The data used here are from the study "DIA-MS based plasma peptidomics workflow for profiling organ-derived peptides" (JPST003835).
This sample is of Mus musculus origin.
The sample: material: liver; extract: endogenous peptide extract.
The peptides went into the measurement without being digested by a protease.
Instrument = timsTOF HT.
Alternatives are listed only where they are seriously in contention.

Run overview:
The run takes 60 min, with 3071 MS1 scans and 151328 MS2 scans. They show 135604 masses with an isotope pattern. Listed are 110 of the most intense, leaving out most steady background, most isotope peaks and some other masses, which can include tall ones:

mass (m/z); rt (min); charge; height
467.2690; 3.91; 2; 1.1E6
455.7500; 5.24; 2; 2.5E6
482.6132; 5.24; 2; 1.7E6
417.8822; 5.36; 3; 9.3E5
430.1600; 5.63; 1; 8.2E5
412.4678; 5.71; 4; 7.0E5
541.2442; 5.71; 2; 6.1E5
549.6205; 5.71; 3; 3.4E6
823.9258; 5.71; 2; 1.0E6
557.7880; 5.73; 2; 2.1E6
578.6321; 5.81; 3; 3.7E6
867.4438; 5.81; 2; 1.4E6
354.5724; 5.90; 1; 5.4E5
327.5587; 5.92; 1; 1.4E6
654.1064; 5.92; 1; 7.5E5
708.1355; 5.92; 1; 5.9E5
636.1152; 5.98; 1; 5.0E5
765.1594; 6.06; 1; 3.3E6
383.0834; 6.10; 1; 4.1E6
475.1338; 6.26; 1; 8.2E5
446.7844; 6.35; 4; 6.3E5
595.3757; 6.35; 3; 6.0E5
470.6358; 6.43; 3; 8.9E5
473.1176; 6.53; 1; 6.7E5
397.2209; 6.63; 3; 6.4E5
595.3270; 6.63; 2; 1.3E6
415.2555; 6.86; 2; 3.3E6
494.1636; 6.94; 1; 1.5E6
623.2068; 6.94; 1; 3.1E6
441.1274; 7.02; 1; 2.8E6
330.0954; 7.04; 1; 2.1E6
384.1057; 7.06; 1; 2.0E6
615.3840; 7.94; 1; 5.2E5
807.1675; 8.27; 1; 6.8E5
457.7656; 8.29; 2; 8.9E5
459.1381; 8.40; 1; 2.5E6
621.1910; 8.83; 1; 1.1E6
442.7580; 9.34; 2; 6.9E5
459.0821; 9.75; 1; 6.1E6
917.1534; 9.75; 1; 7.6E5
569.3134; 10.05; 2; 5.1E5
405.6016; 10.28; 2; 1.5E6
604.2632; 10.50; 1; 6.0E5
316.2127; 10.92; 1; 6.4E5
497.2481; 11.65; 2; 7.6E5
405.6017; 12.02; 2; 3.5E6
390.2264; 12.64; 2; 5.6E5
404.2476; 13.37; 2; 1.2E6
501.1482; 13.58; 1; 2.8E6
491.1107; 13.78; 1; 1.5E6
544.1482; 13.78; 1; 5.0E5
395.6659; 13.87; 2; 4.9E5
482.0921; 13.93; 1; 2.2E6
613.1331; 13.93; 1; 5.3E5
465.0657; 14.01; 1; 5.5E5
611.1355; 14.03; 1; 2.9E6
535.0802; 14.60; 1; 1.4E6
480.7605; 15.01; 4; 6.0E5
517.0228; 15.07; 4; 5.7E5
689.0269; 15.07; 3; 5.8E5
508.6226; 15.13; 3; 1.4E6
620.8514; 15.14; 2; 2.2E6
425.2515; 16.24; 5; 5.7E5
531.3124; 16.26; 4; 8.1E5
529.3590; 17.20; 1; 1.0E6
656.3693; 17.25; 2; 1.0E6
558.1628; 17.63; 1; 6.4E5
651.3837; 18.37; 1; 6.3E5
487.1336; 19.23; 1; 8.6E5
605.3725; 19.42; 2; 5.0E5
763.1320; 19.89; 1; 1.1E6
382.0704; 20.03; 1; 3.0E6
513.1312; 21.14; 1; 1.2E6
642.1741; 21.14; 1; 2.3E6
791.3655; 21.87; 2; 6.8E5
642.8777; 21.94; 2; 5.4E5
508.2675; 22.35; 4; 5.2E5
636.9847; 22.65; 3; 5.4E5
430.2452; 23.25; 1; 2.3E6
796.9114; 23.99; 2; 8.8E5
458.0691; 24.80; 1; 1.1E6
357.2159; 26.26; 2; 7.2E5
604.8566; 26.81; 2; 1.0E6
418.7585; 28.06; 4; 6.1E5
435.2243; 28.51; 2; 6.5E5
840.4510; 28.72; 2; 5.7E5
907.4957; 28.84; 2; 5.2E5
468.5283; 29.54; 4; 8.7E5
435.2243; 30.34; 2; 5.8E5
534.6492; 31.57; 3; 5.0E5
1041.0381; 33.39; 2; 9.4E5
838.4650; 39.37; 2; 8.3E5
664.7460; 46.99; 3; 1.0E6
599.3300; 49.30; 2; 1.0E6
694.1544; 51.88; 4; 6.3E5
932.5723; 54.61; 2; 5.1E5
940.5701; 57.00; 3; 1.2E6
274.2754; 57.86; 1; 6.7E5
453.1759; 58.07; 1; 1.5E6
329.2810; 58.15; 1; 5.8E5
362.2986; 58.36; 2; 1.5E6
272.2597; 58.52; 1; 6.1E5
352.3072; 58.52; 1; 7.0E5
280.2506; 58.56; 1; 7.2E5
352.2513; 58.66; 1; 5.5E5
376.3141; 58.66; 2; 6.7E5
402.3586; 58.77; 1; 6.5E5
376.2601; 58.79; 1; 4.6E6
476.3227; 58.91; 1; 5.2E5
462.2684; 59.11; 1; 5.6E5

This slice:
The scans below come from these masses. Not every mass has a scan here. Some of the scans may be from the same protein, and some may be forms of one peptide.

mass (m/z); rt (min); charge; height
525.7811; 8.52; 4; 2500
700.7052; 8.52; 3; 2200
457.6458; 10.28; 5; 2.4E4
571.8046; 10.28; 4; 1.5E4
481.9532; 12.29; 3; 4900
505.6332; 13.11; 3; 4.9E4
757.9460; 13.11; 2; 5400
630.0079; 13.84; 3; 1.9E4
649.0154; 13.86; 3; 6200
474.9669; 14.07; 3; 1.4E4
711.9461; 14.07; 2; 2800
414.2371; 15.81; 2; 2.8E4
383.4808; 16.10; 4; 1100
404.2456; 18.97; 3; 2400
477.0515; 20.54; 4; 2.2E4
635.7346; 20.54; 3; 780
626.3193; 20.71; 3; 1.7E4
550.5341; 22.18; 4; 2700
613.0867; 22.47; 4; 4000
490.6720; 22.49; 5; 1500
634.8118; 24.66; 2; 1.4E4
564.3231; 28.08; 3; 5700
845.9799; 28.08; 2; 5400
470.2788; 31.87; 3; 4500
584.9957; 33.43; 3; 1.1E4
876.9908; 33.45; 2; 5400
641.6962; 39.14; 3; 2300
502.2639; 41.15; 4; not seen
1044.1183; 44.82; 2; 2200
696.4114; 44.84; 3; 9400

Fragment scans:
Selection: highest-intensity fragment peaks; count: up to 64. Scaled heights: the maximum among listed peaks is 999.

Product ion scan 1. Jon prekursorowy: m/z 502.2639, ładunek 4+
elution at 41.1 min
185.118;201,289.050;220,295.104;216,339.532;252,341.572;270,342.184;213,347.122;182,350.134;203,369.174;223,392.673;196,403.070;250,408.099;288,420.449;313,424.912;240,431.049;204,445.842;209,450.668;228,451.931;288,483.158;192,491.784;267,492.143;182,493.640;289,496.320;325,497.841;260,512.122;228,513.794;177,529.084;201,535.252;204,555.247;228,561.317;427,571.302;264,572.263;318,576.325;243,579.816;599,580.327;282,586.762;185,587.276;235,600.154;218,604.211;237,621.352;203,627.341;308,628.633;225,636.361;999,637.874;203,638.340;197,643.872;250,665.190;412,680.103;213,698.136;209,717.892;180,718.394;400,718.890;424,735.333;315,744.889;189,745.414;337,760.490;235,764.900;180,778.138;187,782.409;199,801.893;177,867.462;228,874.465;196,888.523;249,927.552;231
Explained peaks: y9++ at 579.816 | y10++ +L at 636.361 | y11++ +Y at 717.892 | y12++ +E at 782.409 | y14++ +LG at 867.462 | b6 at 572.263 | b7 +Y at 735.333 | y9-NH3++ at 571.302 | b4-NH3 at 369.174 | b6-NH3 at 555.247 | int GEY at 350.134
Assignment: QGSLGEYLFERLTLKHD (prob. 0.90)
Source protein: Ferritin light chain 1 (Ftl1, P29391)

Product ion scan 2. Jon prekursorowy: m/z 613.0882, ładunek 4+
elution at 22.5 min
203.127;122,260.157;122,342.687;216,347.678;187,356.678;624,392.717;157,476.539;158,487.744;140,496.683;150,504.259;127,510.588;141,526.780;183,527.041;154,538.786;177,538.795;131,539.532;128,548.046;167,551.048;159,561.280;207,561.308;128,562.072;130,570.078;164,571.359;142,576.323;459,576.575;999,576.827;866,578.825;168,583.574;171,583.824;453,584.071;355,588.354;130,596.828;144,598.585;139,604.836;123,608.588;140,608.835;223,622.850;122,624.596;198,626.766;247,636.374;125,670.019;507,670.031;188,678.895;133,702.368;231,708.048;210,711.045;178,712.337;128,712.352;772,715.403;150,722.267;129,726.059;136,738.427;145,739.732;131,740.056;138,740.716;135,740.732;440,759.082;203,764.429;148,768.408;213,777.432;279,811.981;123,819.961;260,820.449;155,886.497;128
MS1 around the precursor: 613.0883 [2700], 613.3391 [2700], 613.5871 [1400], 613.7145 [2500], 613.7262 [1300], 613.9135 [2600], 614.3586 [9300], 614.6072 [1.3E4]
Explained peaks: y11++ at 636.374 | y13++ +FG at 738.427 | y14++ +Y at 819.961 | y19+++ at 764.429 | b6 at 712.352 | b6++ at 356.678 | b8++ +VY at 487.744 | b9++ +F at 561.280 | b19+++ at 739.732 | b20+++ +L at 777.432 | b6-H2O++ at 347.678 | precursor-H2O++++ at 608.588 | precursor-NH3++++ at 608.835
Assignment: GTYRPHVYFGMKTRSPKPLLT (prob. 0.90)
Source protein: Mannosyl-oligosaccharide glucosidase (Mogs, Q80UM7)

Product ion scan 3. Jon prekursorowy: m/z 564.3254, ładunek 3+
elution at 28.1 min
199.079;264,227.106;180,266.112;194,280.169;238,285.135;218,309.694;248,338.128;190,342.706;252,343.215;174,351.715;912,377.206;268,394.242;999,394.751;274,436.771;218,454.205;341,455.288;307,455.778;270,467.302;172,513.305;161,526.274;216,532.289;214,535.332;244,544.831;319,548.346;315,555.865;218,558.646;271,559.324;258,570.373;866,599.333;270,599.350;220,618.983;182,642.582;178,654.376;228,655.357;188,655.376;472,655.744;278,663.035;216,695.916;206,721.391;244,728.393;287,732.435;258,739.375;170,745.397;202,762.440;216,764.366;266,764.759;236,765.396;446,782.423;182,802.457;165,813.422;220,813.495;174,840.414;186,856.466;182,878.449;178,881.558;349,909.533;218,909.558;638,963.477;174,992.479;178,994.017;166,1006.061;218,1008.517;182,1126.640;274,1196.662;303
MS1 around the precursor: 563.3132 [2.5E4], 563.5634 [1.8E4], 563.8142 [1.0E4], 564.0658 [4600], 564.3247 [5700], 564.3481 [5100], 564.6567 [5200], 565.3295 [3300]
Explained peaks: y5 at 570.373 | y8 +PEI at 909.558 | y8++ at 455.288 | y11 +ASE at 1196.662 | y12++ +L at 655.376 | b10 at 1008.517 | y13-H2O++ at 695.916 | b3-NH3 at 266.112 | precursor-NH3+++ at 558.646
Assignment: APNVLASEPEIPKGIR (prob. 0.90)
Source protein: Adenylate kinase 2, mitochondrial (Ak2, Q9WTP6)

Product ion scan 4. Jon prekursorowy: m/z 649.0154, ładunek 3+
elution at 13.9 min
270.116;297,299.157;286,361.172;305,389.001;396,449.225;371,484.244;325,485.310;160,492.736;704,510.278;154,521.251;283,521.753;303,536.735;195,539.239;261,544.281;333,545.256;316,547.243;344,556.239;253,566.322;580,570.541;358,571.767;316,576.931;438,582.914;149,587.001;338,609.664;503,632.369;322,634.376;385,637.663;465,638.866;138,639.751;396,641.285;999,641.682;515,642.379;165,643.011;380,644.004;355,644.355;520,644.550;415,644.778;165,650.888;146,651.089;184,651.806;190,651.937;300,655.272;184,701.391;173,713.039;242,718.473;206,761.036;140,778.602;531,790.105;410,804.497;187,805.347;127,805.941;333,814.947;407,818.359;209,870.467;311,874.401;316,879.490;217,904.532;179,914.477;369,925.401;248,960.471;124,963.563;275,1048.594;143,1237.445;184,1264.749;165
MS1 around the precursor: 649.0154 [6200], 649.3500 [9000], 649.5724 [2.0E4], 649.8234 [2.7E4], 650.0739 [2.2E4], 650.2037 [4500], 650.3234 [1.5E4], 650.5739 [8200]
Explained peaks: y8 at 904.532 | y10 +SG at 1048.594 | y12++ +SK at 632.369 | y15++ +NNH at 814.947 | b5 at 545.256 | b8++ +HSK at 449.225 | b9++ +S at 492.736 | b10++ +G at 521.251 | b11++ +T at 571.767 | y4-NH3 at 485.310 | y15-H2O++ at 805.941 | y16-NH3++ at 870.467 | b3-H2O at 299.157 | precursor-H2O+++ at 643.011 | b10++ 13C at 521.753
Assignment: GMKNNHSKSGTSTLRLLT (prob. 0.90)
Source protein: Sister chromatid cohesion protein PDS5 homolog B (Pds5b, Q4VA53)

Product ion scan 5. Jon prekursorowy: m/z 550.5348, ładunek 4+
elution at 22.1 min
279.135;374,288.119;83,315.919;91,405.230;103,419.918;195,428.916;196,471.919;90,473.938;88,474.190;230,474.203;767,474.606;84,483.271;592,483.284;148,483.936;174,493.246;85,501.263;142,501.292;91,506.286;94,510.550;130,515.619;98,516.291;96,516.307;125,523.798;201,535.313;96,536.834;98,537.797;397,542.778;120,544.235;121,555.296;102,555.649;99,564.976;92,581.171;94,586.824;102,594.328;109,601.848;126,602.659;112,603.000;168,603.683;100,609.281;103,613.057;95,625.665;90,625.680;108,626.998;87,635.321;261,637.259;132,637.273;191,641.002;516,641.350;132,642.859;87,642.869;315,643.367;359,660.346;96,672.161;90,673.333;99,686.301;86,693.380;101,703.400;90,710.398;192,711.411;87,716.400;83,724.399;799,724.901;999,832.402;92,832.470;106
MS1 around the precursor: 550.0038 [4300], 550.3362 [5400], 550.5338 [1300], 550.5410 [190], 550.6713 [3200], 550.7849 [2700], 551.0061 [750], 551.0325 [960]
Explained peaks: y2 +PY at 279.135 | b10++ at 537.797 | b12++ +PL at 642.869 | b12+++ at 428.916 | b13++ +Y at 724.399 | b13+++ at 483.271 | b14+++ +P at 515.619 | b16+++ +FN at 602.659 | b17+++ +D at 641.002 | y5-H2O at 637.259 | int PFND at 474.203 | b12++ 13C at 643.367 | b13++ 13C at 724.901
Assignment: GKRVPRDAGHPLYPFNDPY (prob. 0.90)
Source protein: Aldo-keto reductase family 1 member A1 (Akr1a1, Q9JII6)

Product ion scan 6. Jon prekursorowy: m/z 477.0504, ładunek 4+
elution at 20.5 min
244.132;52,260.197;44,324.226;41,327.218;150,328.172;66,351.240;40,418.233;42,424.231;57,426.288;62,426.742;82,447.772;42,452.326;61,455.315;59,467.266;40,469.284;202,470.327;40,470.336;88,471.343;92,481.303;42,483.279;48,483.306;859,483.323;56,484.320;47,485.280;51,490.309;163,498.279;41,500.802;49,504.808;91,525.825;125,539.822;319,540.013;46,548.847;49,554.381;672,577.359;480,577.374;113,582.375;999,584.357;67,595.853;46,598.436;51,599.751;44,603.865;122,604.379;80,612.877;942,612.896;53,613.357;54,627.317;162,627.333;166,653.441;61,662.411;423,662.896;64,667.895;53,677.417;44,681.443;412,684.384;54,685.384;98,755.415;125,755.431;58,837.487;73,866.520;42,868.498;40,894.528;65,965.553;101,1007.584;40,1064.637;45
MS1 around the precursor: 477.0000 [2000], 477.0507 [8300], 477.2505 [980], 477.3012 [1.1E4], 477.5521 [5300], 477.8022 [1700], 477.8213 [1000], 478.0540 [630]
Explained peaks: y2 +LK at 260.197 | y4 +PI at 470.336 | y5 +K at 598.436 | y10++ at 548.847 | y11++ +G at 577.359 | y12++ +A at 612.877 | y13++ +V at 662.411 | b3 +RAV at 327.218 | b4 +V at 426.288 | b5 +G at 483.306 | b6 +V at 582.375 | b7 +V at 681.443 | b10 +AGG at 866.520 | y4-H2O at 452.326 | y12-H2O++ at 603.865 | a6 at 554.381 | int DK at 244.132 | int GGGR at 328.172
Assignment: RAVVGVVAGGGRIDKPILK (prob. 0.99)
Source protein: Large ribosomal subunit protein uL2 (Rpl8, P62918)

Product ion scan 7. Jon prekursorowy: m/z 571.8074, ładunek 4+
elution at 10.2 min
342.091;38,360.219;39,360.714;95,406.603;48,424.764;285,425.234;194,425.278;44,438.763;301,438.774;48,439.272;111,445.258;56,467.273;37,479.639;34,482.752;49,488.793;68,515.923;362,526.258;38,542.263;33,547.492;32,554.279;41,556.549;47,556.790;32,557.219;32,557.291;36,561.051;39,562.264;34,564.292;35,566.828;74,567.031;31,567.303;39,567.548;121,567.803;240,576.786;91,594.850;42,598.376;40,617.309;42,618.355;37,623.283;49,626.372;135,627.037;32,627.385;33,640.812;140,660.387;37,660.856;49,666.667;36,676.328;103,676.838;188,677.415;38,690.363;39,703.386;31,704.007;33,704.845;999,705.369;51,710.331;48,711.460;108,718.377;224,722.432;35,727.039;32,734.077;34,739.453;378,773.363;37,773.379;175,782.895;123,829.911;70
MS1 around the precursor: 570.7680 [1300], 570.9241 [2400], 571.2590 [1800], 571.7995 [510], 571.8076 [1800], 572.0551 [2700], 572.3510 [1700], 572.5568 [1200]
Explained peaks: y5++ at 360.714 | y6++ +E at 425.234 | y7++ +D at 482.752 | y8++ +S at 526.258 | y9++ +T at 576.786 | y10++ +Q at 640.812 | y11++ +A at 676.328 | y12++ +G at 704.845 | y13++ +H at 773.379 | y13+++ at 515.923 | y14++ +L at 829.911 | b6 at 626.372 | b7 +L at 739.453 | b8++ +H at 438.763 | b9++ +G at 467.273 | b11++ +AQ at 566.828 | b13++ +TS at 660.856 | b14++ +D at 718.377 | b15++ +E at 782.895 | b17+++ +ER at 617.309 | y5-NH3 at 703.386 | b7-NH3 at 722.432 | a6 at 598.376 | a7 at 711.460 | precursor-H2O++++ at 567.303 | precursor-NH3++++ at 567.548 | int EERF at 562.264 | precursor-NH3++++ 13C at 567.803
Assignment: AQRAKALHGAQTSDEERFLR (prob. 0.99)
Source protein: SRA stem-loop-interacting RNA-binding protein, mitochondrial (Slirp, Q9D8T7)

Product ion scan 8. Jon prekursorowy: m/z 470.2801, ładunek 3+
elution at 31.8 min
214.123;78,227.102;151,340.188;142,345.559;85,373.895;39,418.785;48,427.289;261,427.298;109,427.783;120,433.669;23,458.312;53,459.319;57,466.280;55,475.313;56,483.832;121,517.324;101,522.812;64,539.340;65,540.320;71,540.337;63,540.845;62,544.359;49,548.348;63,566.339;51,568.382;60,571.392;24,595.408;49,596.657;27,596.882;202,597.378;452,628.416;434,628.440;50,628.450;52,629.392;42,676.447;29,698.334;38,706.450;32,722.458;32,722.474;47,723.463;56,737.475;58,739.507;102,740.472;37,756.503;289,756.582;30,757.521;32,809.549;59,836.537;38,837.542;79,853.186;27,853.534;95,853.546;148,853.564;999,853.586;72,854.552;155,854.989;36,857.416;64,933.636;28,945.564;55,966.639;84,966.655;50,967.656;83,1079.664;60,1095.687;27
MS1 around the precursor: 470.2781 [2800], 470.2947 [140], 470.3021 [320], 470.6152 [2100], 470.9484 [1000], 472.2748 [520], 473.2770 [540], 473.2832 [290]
Explained peaks: y4 at 458.312 | y5 +I at 571.392 | y6 +G at 628.416 | y7 +K at 756.503 | y8 +P at 853.564 | y8++ at 427.289 | y9 +I at 966.639 | y9++ at 483.832 | y10 +E at 1095.687 | y10++ at 548.348 | y11++ +P at 596.882 | y8-NH3 at 836.537 | y9-NH3++ at 475.313 | y10-H2O++ at 539.340 | int EP at 227.102 | int PEI at 340.188
Assignment: SEPEIPKGIRAVL (prob. 0.99)
Source protein: Adenylate kinase 2, mitochondrial (Ak2, Q9WTP6)

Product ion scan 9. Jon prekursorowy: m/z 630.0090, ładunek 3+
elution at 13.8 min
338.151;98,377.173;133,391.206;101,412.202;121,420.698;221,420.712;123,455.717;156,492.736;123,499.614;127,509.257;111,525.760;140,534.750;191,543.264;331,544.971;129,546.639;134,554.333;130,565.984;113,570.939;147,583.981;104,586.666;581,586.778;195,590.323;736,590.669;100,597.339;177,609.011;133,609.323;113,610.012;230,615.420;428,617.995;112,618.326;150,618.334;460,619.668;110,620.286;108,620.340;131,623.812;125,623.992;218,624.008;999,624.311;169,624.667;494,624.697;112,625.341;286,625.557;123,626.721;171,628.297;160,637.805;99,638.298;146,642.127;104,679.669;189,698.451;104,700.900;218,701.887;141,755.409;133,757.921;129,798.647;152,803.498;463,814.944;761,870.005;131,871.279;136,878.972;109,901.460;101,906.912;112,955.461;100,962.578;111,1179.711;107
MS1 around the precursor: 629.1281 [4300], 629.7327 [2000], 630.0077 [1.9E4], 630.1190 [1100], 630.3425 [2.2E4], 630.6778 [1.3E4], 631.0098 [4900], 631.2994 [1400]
Compared with scan 4, this peptide measures about 57.02 Da lighter. The peaks in common include scan 4's y15++. Moved by the same mass, divided by the ion's charge: that scan's b8++ to 420.712 (b7++ here), b10++ to 492.736 (b9++ here), b11++ to 543.264 (b10++ here).
Explained peaks: y5 at 615.420 | y7 +ST at 803.498 | y13++ at 700.900 | y14++ +N at 757.921 | y15++ +N at 814.944 | b7++ at 420.712 | b9++ +SG at 492.736 | b10++ +T at 543.264 | b11++ +S at 586.778 | y6-H2O at 698.451 | b7-NH3++ at 412.202 | b8-NH3++ at 455.717 | b10-NH3++ at 534.750 | b12-H2O++ at 628.297 | precursor-H2O+++ at 624.008
Assignment: MKNNHSKSGTSTLRLLT (prob. 0.99)
Source protein: Sister chromatid cohesion protein PDS5 homolog B (Pds5b, Q4VA53)

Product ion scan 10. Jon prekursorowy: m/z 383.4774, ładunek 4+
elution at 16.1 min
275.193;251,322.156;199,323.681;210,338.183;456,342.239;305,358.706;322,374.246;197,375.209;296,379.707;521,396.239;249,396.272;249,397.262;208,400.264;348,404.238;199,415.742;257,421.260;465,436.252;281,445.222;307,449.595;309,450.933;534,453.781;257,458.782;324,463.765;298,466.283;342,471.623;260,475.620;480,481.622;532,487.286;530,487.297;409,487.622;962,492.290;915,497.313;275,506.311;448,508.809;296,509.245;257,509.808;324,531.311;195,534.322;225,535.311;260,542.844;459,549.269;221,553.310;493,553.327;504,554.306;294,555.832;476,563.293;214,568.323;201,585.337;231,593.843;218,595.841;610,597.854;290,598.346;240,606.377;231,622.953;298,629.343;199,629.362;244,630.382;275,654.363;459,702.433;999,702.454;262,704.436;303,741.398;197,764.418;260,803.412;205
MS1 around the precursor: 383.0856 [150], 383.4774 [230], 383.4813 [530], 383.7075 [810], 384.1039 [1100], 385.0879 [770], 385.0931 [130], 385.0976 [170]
Explained peaks: y3 +FVR at 421.260 | y4 +A at 492.290 | y6 +PI at 702.433 | y9++ +TGR at 508.809 | y11++ +SS at 595.841 | y12+++ +R at 449.595 | y13+++ +L at 487.286 | b9++ at 463.765 | b11++ +IA at 555.832 | b12++ +F at 629.362 | y3-NH3 at 404.238 | b6-H2O at 598.346
Assignment: ALRSSTGRPIAFVR (prob. 0.99)
Source protein: SRA stem-loop-interacting RNA-binding protein, mitochondrial (Slirp, Q9D8T7)

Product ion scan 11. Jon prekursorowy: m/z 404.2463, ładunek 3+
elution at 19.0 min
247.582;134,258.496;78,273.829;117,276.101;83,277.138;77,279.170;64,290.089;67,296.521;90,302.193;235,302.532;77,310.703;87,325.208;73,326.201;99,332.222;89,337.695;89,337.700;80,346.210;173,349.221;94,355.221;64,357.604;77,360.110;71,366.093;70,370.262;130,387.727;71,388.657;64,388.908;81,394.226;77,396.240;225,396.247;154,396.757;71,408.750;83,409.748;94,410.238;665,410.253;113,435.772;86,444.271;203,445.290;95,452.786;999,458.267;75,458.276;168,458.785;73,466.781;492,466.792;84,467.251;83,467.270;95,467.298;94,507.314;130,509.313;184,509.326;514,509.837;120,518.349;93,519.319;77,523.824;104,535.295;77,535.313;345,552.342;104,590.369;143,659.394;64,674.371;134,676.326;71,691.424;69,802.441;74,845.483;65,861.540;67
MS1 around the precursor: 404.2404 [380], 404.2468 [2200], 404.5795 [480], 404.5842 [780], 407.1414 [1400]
Explained peaks: y2 +LF at 279.170 | b5 at 535.313 | b6 +R at 691.424 | b6++ at 346.210 | b7++ +Q at 410.238 | b8++ +L at 466.781 | y5-NH3 at 659.394 | b6-NH3++ at 337.695 | b7-NH3 at 802.441 | b8-NH3++ at 458.267 | a5 at 507.314
Assignment: RAGLHRQLLF (prob. 0.90)
Source protein: NADH dehydrogenase [ubiquinone] 1 subunit C2 (Ndufc2, Q9CQ54)

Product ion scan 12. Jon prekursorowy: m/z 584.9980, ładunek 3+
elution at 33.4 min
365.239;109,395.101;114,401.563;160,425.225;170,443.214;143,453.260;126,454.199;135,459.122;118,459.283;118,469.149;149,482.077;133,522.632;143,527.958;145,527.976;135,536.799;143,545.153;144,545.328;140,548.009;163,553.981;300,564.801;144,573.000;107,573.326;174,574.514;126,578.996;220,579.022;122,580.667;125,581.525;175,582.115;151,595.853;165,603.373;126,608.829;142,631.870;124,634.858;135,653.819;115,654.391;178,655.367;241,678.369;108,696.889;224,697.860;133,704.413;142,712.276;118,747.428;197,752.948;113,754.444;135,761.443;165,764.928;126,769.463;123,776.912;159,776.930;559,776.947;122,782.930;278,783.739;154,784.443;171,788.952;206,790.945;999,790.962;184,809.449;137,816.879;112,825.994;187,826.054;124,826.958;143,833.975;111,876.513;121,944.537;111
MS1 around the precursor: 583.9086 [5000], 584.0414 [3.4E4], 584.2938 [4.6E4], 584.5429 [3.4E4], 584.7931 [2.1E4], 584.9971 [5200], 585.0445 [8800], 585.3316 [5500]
Explained peaks: y9 at 944.537 | y14++ at 747.428 | y15++ +S at 790.945 | b8 at 809.449 | b15++ at 782.930 | precursor-H2O+++ at 578.996
Assignment: TASSVLLHTGQKMPLIG (prob. 0.90)
Source protein: Aldo-keto reductase family 1 member A1 (Akr1a1, Q9JII6)

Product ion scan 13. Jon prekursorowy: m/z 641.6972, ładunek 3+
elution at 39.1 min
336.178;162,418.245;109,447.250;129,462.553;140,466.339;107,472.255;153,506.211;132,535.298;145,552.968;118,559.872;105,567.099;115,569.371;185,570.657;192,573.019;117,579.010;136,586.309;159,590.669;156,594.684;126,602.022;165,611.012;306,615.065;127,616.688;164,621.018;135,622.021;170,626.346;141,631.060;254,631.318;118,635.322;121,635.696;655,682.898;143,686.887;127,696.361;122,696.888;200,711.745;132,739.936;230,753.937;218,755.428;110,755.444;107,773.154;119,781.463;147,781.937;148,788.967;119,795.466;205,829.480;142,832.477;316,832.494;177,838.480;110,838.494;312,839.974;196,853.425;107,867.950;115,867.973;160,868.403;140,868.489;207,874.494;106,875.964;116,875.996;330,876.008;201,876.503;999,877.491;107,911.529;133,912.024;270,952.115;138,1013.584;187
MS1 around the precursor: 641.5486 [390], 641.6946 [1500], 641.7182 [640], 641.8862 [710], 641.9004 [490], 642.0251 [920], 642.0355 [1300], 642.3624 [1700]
Relative to scan 12, this peptide measures about 170.10 Da heavier. Shifted by that mass, divided by the ion's charge: that scan's b15++ to 867.973 (b17++ here), y14++ to 832.477 (y16++ here), y15++ to 875.996 (y17++ here).
Explained peaks: y6 at 569.371 | y10 at 1013.584 | y12++ +HT at 626.346 | y13++ +L at 682.898 | y15++ +VL at 788.967 | y16++ +S at 832.477 | y17++ +S at 875.996 | y18++ +A at 911.529 | b17++ at 867.973 | precursor-H2O+++ at 635.696 | y18++ 13C at 912.024
Assignment: TASSVLLHTGQKMPLIGLG (prob. 0.99)
Source protein: Aldo-keto reductase family 1 member A1 (Akr1a1, Q9JII6)

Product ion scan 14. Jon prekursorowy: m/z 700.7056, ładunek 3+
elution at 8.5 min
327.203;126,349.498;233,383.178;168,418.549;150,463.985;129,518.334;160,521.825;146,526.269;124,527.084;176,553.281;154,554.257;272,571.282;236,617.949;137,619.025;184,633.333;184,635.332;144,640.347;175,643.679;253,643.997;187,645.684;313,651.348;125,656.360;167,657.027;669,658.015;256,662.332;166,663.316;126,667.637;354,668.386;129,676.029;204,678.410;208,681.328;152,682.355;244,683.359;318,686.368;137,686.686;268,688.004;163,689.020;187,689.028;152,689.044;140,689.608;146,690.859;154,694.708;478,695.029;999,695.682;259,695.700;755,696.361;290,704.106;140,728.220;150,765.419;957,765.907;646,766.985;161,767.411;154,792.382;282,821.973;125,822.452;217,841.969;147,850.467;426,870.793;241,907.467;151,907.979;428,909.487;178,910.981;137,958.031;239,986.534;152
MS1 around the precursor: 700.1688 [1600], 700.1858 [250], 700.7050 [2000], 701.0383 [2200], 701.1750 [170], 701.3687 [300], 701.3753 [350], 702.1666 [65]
Explained peaks: y4 at 518.334 | y14++ at 765.419 | y15++ +L at 821.973 | y16++ +G at 850.467 | y18++ +TN at 958.031 | y19++ +G at 986.534 | y19+++ at 658.015 | b7 at 571.282 | b15++ at 690.859 | y16-NH3++ at 841.969 | b7-H2O at 553.281 | b7-NH3 at 554.257 | b15-NH3++ at 682.355 | b19-H2O++ at 910.981 | precursor-H2O+++ at 694.708 | precursor-NH3+++ at 695.029 | int PTK at 327.203
Assignment: GAGTNGLPTKGPTEVSDKKKD (prob. 0.90)
Source protein: UPF0729 protein C18orf32 homolog (Q91WE4)

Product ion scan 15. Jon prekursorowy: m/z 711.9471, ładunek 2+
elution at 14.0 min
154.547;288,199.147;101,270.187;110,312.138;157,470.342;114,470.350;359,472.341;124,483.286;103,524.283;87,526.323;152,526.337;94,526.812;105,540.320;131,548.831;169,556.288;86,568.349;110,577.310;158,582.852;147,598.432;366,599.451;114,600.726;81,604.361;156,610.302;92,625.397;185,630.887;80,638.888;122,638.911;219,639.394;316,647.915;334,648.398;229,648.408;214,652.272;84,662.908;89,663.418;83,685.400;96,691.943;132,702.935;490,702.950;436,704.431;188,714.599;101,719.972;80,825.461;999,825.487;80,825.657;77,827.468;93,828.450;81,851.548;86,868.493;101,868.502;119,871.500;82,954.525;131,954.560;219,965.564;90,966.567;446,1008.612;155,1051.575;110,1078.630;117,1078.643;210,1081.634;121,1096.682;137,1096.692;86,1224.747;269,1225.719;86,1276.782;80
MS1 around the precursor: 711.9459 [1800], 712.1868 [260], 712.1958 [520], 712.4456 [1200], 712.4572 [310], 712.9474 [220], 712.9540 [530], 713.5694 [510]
Compared with scan 6, this peptide measures about 482.29 Da lighter. Recurring here: that scan's y4 and y5. Moved by the same mass: that scan's b7 to 199.147 (b2 here).
Explained peaks: y4 at 470.342 | y5 +K at 598.432 | y10 at 1096.682 | y12 +AG at 1224.747 | b2 +VV at 199.147 | b9 at 825.461 | b13 at 1276.782 | b13++ at 638.888 | y11-H2O++ at 568.349 | y12-NH3++ at 604.361 | precursor-H2O++ at 702.935
Assignment: VVAGGGRIDKPILK (prob. 0.90)
Source protein: Large ribosomal subunit protein uL2 (Rpl8, P62918)

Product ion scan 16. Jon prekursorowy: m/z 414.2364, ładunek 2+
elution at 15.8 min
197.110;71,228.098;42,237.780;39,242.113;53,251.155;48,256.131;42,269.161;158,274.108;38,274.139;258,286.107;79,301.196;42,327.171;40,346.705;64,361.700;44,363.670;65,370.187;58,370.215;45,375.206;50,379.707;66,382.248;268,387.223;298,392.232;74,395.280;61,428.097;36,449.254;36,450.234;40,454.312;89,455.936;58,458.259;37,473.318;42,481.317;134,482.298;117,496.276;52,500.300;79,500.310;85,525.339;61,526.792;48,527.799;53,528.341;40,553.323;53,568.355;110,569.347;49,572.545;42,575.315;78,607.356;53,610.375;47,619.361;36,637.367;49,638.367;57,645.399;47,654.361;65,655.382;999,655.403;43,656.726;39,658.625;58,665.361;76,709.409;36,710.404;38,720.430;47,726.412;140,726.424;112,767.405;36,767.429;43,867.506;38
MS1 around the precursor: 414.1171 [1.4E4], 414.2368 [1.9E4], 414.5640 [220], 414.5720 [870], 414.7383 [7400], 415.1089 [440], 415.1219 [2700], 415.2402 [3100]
Explained peaks: y2 +LH at 269.161 | y3 +L at 382.248 | y4 +V at 481.317 | y5 +S at 568.355 | y6 +S at 655.382 | y7 +A at 726.412 | y6-H2O at 637.367 | b3-H2O at 242.113 | int SSV-H2O at 256.131 | int SSV at 274.139
Assignment: TASSVLLH (prob. 0.99)
Source protein: Aldo-keto reductase family 1 member A1 (Akr1a1, Q9JII6)

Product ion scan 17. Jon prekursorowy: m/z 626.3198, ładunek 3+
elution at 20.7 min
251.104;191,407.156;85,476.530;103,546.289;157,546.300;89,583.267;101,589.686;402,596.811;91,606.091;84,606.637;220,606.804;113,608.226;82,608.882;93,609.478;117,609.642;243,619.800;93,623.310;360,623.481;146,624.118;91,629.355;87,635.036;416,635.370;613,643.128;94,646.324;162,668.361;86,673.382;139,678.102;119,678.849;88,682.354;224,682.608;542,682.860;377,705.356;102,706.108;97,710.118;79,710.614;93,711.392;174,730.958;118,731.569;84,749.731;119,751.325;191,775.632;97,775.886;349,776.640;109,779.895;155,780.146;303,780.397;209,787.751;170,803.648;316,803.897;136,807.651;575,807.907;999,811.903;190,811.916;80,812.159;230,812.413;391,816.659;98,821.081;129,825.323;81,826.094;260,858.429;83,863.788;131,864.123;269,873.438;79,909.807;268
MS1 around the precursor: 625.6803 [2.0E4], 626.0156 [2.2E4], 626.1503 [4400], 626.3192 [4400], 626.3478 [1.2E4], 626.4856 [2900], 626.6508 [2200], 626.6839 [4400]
Explained peaks: none made
Assignment: none found

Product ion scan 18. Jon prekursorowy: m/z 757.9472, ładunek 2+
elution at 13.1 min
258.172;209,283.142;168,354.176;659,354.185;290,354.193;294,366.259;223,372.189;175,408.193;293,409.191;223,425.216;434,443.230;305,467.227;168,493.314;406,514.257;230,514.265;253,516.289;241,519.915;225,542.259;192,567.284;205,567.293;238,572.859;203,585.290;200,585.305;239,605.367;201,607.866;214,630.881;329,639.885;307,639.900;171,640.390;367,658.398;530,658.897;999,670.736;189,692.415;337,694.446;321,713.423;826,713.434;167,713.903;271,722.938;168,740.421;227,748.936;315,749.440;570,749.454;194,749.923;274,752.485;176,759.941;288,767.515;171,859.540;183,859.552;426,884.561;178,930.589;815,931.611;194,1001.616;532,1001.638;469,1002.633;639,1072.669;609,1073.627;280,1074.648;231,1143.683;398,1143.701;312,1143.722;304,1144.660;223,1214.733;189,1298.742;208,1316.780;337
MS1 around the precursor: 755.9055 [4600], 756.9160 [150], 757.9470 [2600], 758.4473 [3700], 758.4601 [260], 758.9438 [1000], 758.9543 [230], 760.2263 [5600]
Explained peaks: y4 at 493.314 | y7 +PRI at 859.552 | y8 +A at 930.589 | y9 +A at 1001.616 | y10 +A at 1072.669 | y11 +A at 1143.701 | y12 +A at 1214.733 | y12++ at 607.866 | y13++ +T at 658.398 | b4 at 372.189 | b5 +A at 443.230 | b6 +A at 514.265 | b7 +A at 585.305 | b13++ at 639.885 | b14++ +F at 713.423 | y13-NH3 at 1298.742 | y14-NH3++ at 713.903 | b3-H2O at 283.142 | b4-H2O at 354.176 | b5-H2O at 425.216 | b7-H2O at 567.284 | b13-H2O++ at 630.881 | precursor-H2O++ at 748.936 | precursor-NH3++ at 749.440 | b13++ 13C at 640.390
Assignment: AQTAAAAAPRIKKFA (prob. 0.99)
Source protein: Succinate dehydrogenase [ubiquinone] iron-sulfur subunit, mitochondrial (Sdhb, Q9CQA3)

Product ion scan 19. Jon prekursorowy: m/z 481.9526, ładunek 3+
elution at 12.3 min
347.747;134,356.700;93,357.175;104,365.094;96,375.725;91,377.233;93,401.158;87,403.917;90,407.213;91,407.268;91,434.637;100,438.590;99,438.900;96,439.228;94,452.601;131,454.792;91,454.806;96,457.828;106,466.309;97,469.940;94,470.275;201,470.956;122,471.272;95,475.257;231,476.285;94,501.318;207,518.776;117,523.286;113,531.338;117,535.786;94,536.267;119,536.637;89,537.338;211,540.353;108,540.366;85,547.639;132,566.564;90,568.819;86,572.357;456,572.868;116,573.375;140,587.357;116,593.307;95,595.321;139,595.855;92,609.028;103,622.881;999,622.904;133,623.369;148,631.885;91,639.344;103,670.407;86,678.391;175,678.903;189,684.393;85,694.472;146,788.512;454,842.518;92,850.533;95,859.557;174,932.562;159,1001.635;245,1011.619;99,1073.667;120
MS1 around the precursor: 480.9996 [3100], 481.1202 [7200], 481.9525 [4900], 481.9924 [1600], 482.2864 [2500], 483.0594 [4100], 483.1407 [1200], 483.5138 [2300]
Relative to scan 18, this peptide measures about 71.04 Da lighter. Moved by the same mass, divided by the ion's charge: that scan's y7 to 788.512 (y6 here), y8 to 859.557 (y7 here), y10 to 1001.635 (y9 here), y12++ to 572.357 (y11++ here), y13++ to 622.881 (y12++ here).
Explained peaks: y6 at 788.512 | y7 +A at 859.557 | y9 +AA at 1001.635 | y9++ at 501.318 | y11++ +AA at 572.357 | y12++ +T at 622.881 | y13-NH3++ at 678.391
Assignment: AQTAAAAAPRIKKF (prob. 0.90)
Source protein: Succinate dehydrogenase [ubiquinone] iron-sulfur subunit, mitochondrial (Sdhb, Q9CQA3)

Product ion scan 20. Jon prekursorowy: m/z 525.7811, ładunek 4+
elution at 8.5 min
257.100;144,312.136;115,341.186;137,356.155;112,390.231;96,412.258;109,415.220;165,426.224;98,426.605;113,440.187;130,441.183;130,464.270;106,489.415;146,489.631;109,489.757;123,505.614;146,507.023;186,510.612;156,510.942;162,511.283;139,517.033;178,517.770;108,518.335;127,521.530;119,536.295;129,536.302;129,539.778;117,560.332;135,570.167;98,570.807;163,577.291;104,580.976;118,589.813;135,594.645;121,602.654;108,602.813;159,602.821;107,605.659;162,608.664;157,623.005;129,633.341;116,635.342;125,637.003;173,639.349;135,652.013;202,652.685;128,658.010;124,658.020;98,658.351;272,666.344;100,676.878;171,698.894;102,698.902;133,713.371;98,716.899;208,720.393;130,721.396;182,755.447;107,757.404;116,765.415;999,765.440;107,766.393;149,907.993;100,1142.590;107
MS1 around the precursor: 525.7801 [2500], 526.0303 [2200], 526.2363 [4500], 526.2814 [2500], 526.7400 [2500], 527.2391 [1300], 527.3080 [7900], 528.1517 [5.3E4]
Same neutral mass as scan 14, at another charge and at about the same time. The peaks in common include scan 14's y4, y14++ and y19+++.
Explained peaks: y3 +KKD at 390.231 | y4 +K at 518.335 | y6 +SD at 720.393 | y13++ at 716.899 | y14++ +P at 765.415 | y14+++ at 510.612 | y19+++ at 658.020 | b6-H2O at 440.187 | b12-NH3++ at 517.770 | precursor-NH3++++ at 521.530 | y14+++ 13C at 510.942
Assignment: GAGTNGLPTKGPTEVSDKKKD (prob. 0.90)
Source protein: UPF0729 protein C18orf32 homolog (Q91WE4)

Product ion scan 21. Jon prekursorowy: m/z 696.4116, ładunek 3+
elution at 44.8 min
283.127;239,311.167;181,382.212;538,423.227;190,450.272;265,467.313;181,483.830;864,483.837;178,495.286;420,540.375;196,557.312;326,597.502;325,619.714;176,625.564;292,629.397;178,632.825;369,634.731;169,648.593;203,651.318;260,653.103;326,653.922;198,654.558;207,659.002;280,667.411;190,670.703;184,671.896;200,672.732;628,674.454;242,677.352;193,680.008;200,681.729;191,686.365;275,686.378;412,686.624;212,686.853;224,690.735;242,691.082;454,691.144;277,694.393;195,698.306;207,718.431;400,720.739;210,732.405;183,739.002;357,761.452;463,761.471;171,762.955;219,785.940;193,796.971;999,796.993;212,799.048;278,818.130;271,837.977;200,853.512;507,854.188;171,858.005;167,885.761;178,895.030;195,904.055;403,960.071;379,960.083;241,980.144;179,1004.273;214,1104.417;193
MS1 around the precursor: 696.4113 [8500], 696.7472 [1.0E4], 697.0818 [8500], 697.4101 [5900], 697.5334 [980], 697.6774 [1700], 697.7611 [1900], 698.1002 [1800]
Explained peaks: y9++ at 483.830 | y10++ +I at 540.375 | y14++ at 761.452 | y15++ +A at 796.971 | y16++ +L at 853.512 | y18++ +NV at 960.071 | y19+++ +P at 672.732 | b4 at 382.212 | b5 +L at 495.286 | precursor-NH3+++ at 690.735
Assignment: APNVLASEPEIPKGIRAVLL (prob. 0.90)
Source protein: Adenylate kinase 2, mitochondrial (Ak2, Q9WTP6)

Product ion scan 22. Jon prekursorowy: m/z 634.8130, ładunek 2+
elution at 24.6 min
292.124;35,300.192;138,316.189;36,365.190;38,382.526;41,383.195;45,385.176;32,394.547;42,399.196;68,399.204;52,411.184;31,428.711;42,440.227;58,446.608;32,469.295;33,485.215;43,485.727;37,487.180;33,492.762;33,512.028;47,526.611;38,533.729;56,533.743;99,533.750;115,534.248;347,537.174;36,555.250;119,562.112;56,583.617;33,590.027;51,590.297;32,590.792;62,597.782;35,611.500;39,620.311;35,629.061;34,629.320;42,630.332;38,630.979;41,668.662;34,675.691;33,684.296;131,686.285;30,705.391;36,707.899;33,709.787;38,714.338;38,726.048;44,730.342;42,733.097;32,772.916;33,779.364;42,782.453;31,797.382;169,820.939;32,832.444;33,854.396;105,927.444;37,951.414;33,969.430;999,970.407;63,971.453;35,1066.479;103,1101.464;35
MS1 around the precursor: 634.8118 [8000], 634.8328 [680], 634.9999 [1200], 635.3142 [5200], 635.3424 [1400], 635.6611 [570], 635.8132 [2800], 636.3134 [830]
Explained peaks: y3 +PLA at 300.192 | b4 at 440.227 | b5 +D at 555.250 | b6 +E at 684.296 | b7 +I at 797.382 | b7++ at 399.196 | b8 +G at 854.396 | b9 +D at 969.430 | b9++ at 485.215 | b10 +P at 1066.479 | b10++ at 533.743 | b11++ +L at 590.297 | b7-H2O at 779.364 | b9-H2O at 951.414 | int IGDP at 383.195
Assignment: RGPEDEIGDPLA (prob. 0.99)
Source protein: Prolow-density lipoprotein receptor-related protein 1 (Lrp1, Q91ZX7)

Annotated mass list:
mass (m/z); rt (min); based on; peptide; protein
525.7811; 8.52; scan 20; GAGTNGLPTKGPTEVSDKKKD; UPF0729 protein C18orf32 homolog (Q91WE4)
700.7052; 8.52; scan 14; GAGTNGLPTKGPTEVSDKKKD; UPF0729 protein C18orf32 homolog (Q91WE4)
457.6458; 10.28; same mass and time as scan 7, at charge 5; AQRAKALHGAQTSDEERFLR; Slirp
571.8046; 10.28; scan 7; AQRAKALHGAQTSDEERFLR; Slirp
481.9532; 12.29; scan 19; AQTAAAAAPRIKKF; Sdhb
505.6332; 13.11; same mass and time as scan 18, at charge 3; AQTAAAAAPRIKKFA; Sdhb
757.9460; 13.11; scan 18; AQTAAAAAPRIKKFA; Sdhb
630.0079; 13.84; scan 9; MKNNHSKSGTSTLRLLT; Pds5b
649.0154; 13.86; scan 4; GMKNNHSKSGTSTLRLLT; Pds5b
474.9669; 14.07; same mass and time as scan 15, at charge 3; VVAGGGRIDKPILK; Rpl8
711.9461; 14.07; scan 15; VVAGGGRIDKPILK; Rpl8
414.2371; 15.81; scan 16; TASSVLLH; Akr1a1
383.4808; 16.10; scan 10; ALRSSTGRPIAFVR; Slirp
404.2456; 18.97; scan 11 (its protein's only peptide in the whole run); RAGLHRQLLF; Ndufc2 (rests on one peptide)
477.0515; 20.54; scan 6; RAVVGVVAGGGRIDKPILK; Rpl8
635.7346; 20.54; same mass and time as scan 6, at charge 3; RAVVGVVAGGGRIDKPILK; Rpl8
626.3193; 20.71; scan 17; no label; -
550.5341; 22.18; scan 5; GKRVPRDAGHPLYPFNDPY; Akr1a1
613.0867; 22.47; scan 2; GTYRPHVYFGMKTRSPKPLLT; Mogs
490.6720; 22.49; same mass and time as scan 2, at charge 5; GTYRPHVYFGMKTRSPKPLLT; Mogs
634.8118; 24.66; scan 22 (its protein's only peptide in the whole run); RGPEDEIGDPLA; Lrp1 (rests on one peptide)
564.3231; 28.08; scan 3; APNVLASEPEIPKGIR; Ak2
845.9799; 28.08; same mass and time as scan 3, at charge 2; APNVLASEPEIPKGIR; Ak2
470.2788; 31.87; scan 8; SEPEIPKGIRAVL; Ak2
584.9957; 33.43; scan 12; TASSVLLHTGQKMPLIG; Akr1a1
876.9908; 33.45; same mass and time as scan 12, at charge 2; TASSVLLHTGQKMPLIG; Akr1a1
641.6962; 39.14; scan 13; TASSVLLHTGQKMPLIGLG; Akr1a1
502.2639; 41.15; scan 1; QGSLGEYLFERLTLKHD; Ftl1
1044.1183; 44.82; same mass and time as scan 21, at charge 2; APNVLASEPEIPKGIRAVLL; Ak2
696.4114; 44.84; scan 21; APNVLASEPEIPKGIRAVLL; Ak2

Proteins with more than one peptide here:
- Scans 3, 8 and 21: 3 peptides of Adenylate kinase 2, mitochondrial (Ak2, Q9WTP6). These scans cover residues 2-21 of its 239 residues.
- Scans 4 and 9: 2 peptides of Sister chromatid cohesion protein PDS5 homolog B (Pds5b, Q4VA53). These scans cover residues 838-855 of its 1446 residues.
- Scans 5, 12, 13 and 16: 4 peptides of Aldo-keto reductase family 1 member A1 (Akr1a1, Q9JII6). These scans cover residues 2-20 and 307-325 of its 325 residues.
- Scans 6 and 15: 2 peptides of Large ribosomal subunit protein uL2 (Rpl8, P62918). These scans cover residues 163-181 of its 257 residues.
- Scans 7 and 10: 2 peptides of SRA stem-loop-interacting RNA-binding protein, mitochondrial (Slirp, Q9D8T7). These scans cover residues 11-24 and 93-112 of its 112 residues.
- Scans 18 and 19: 2 peptides of Succinate dehydrogenase [ubiquinone] iron-sulfur subunit, mitochondrial (Sdhb, Q9CQA3). These scans cover residues 31-45 of its 282 residues.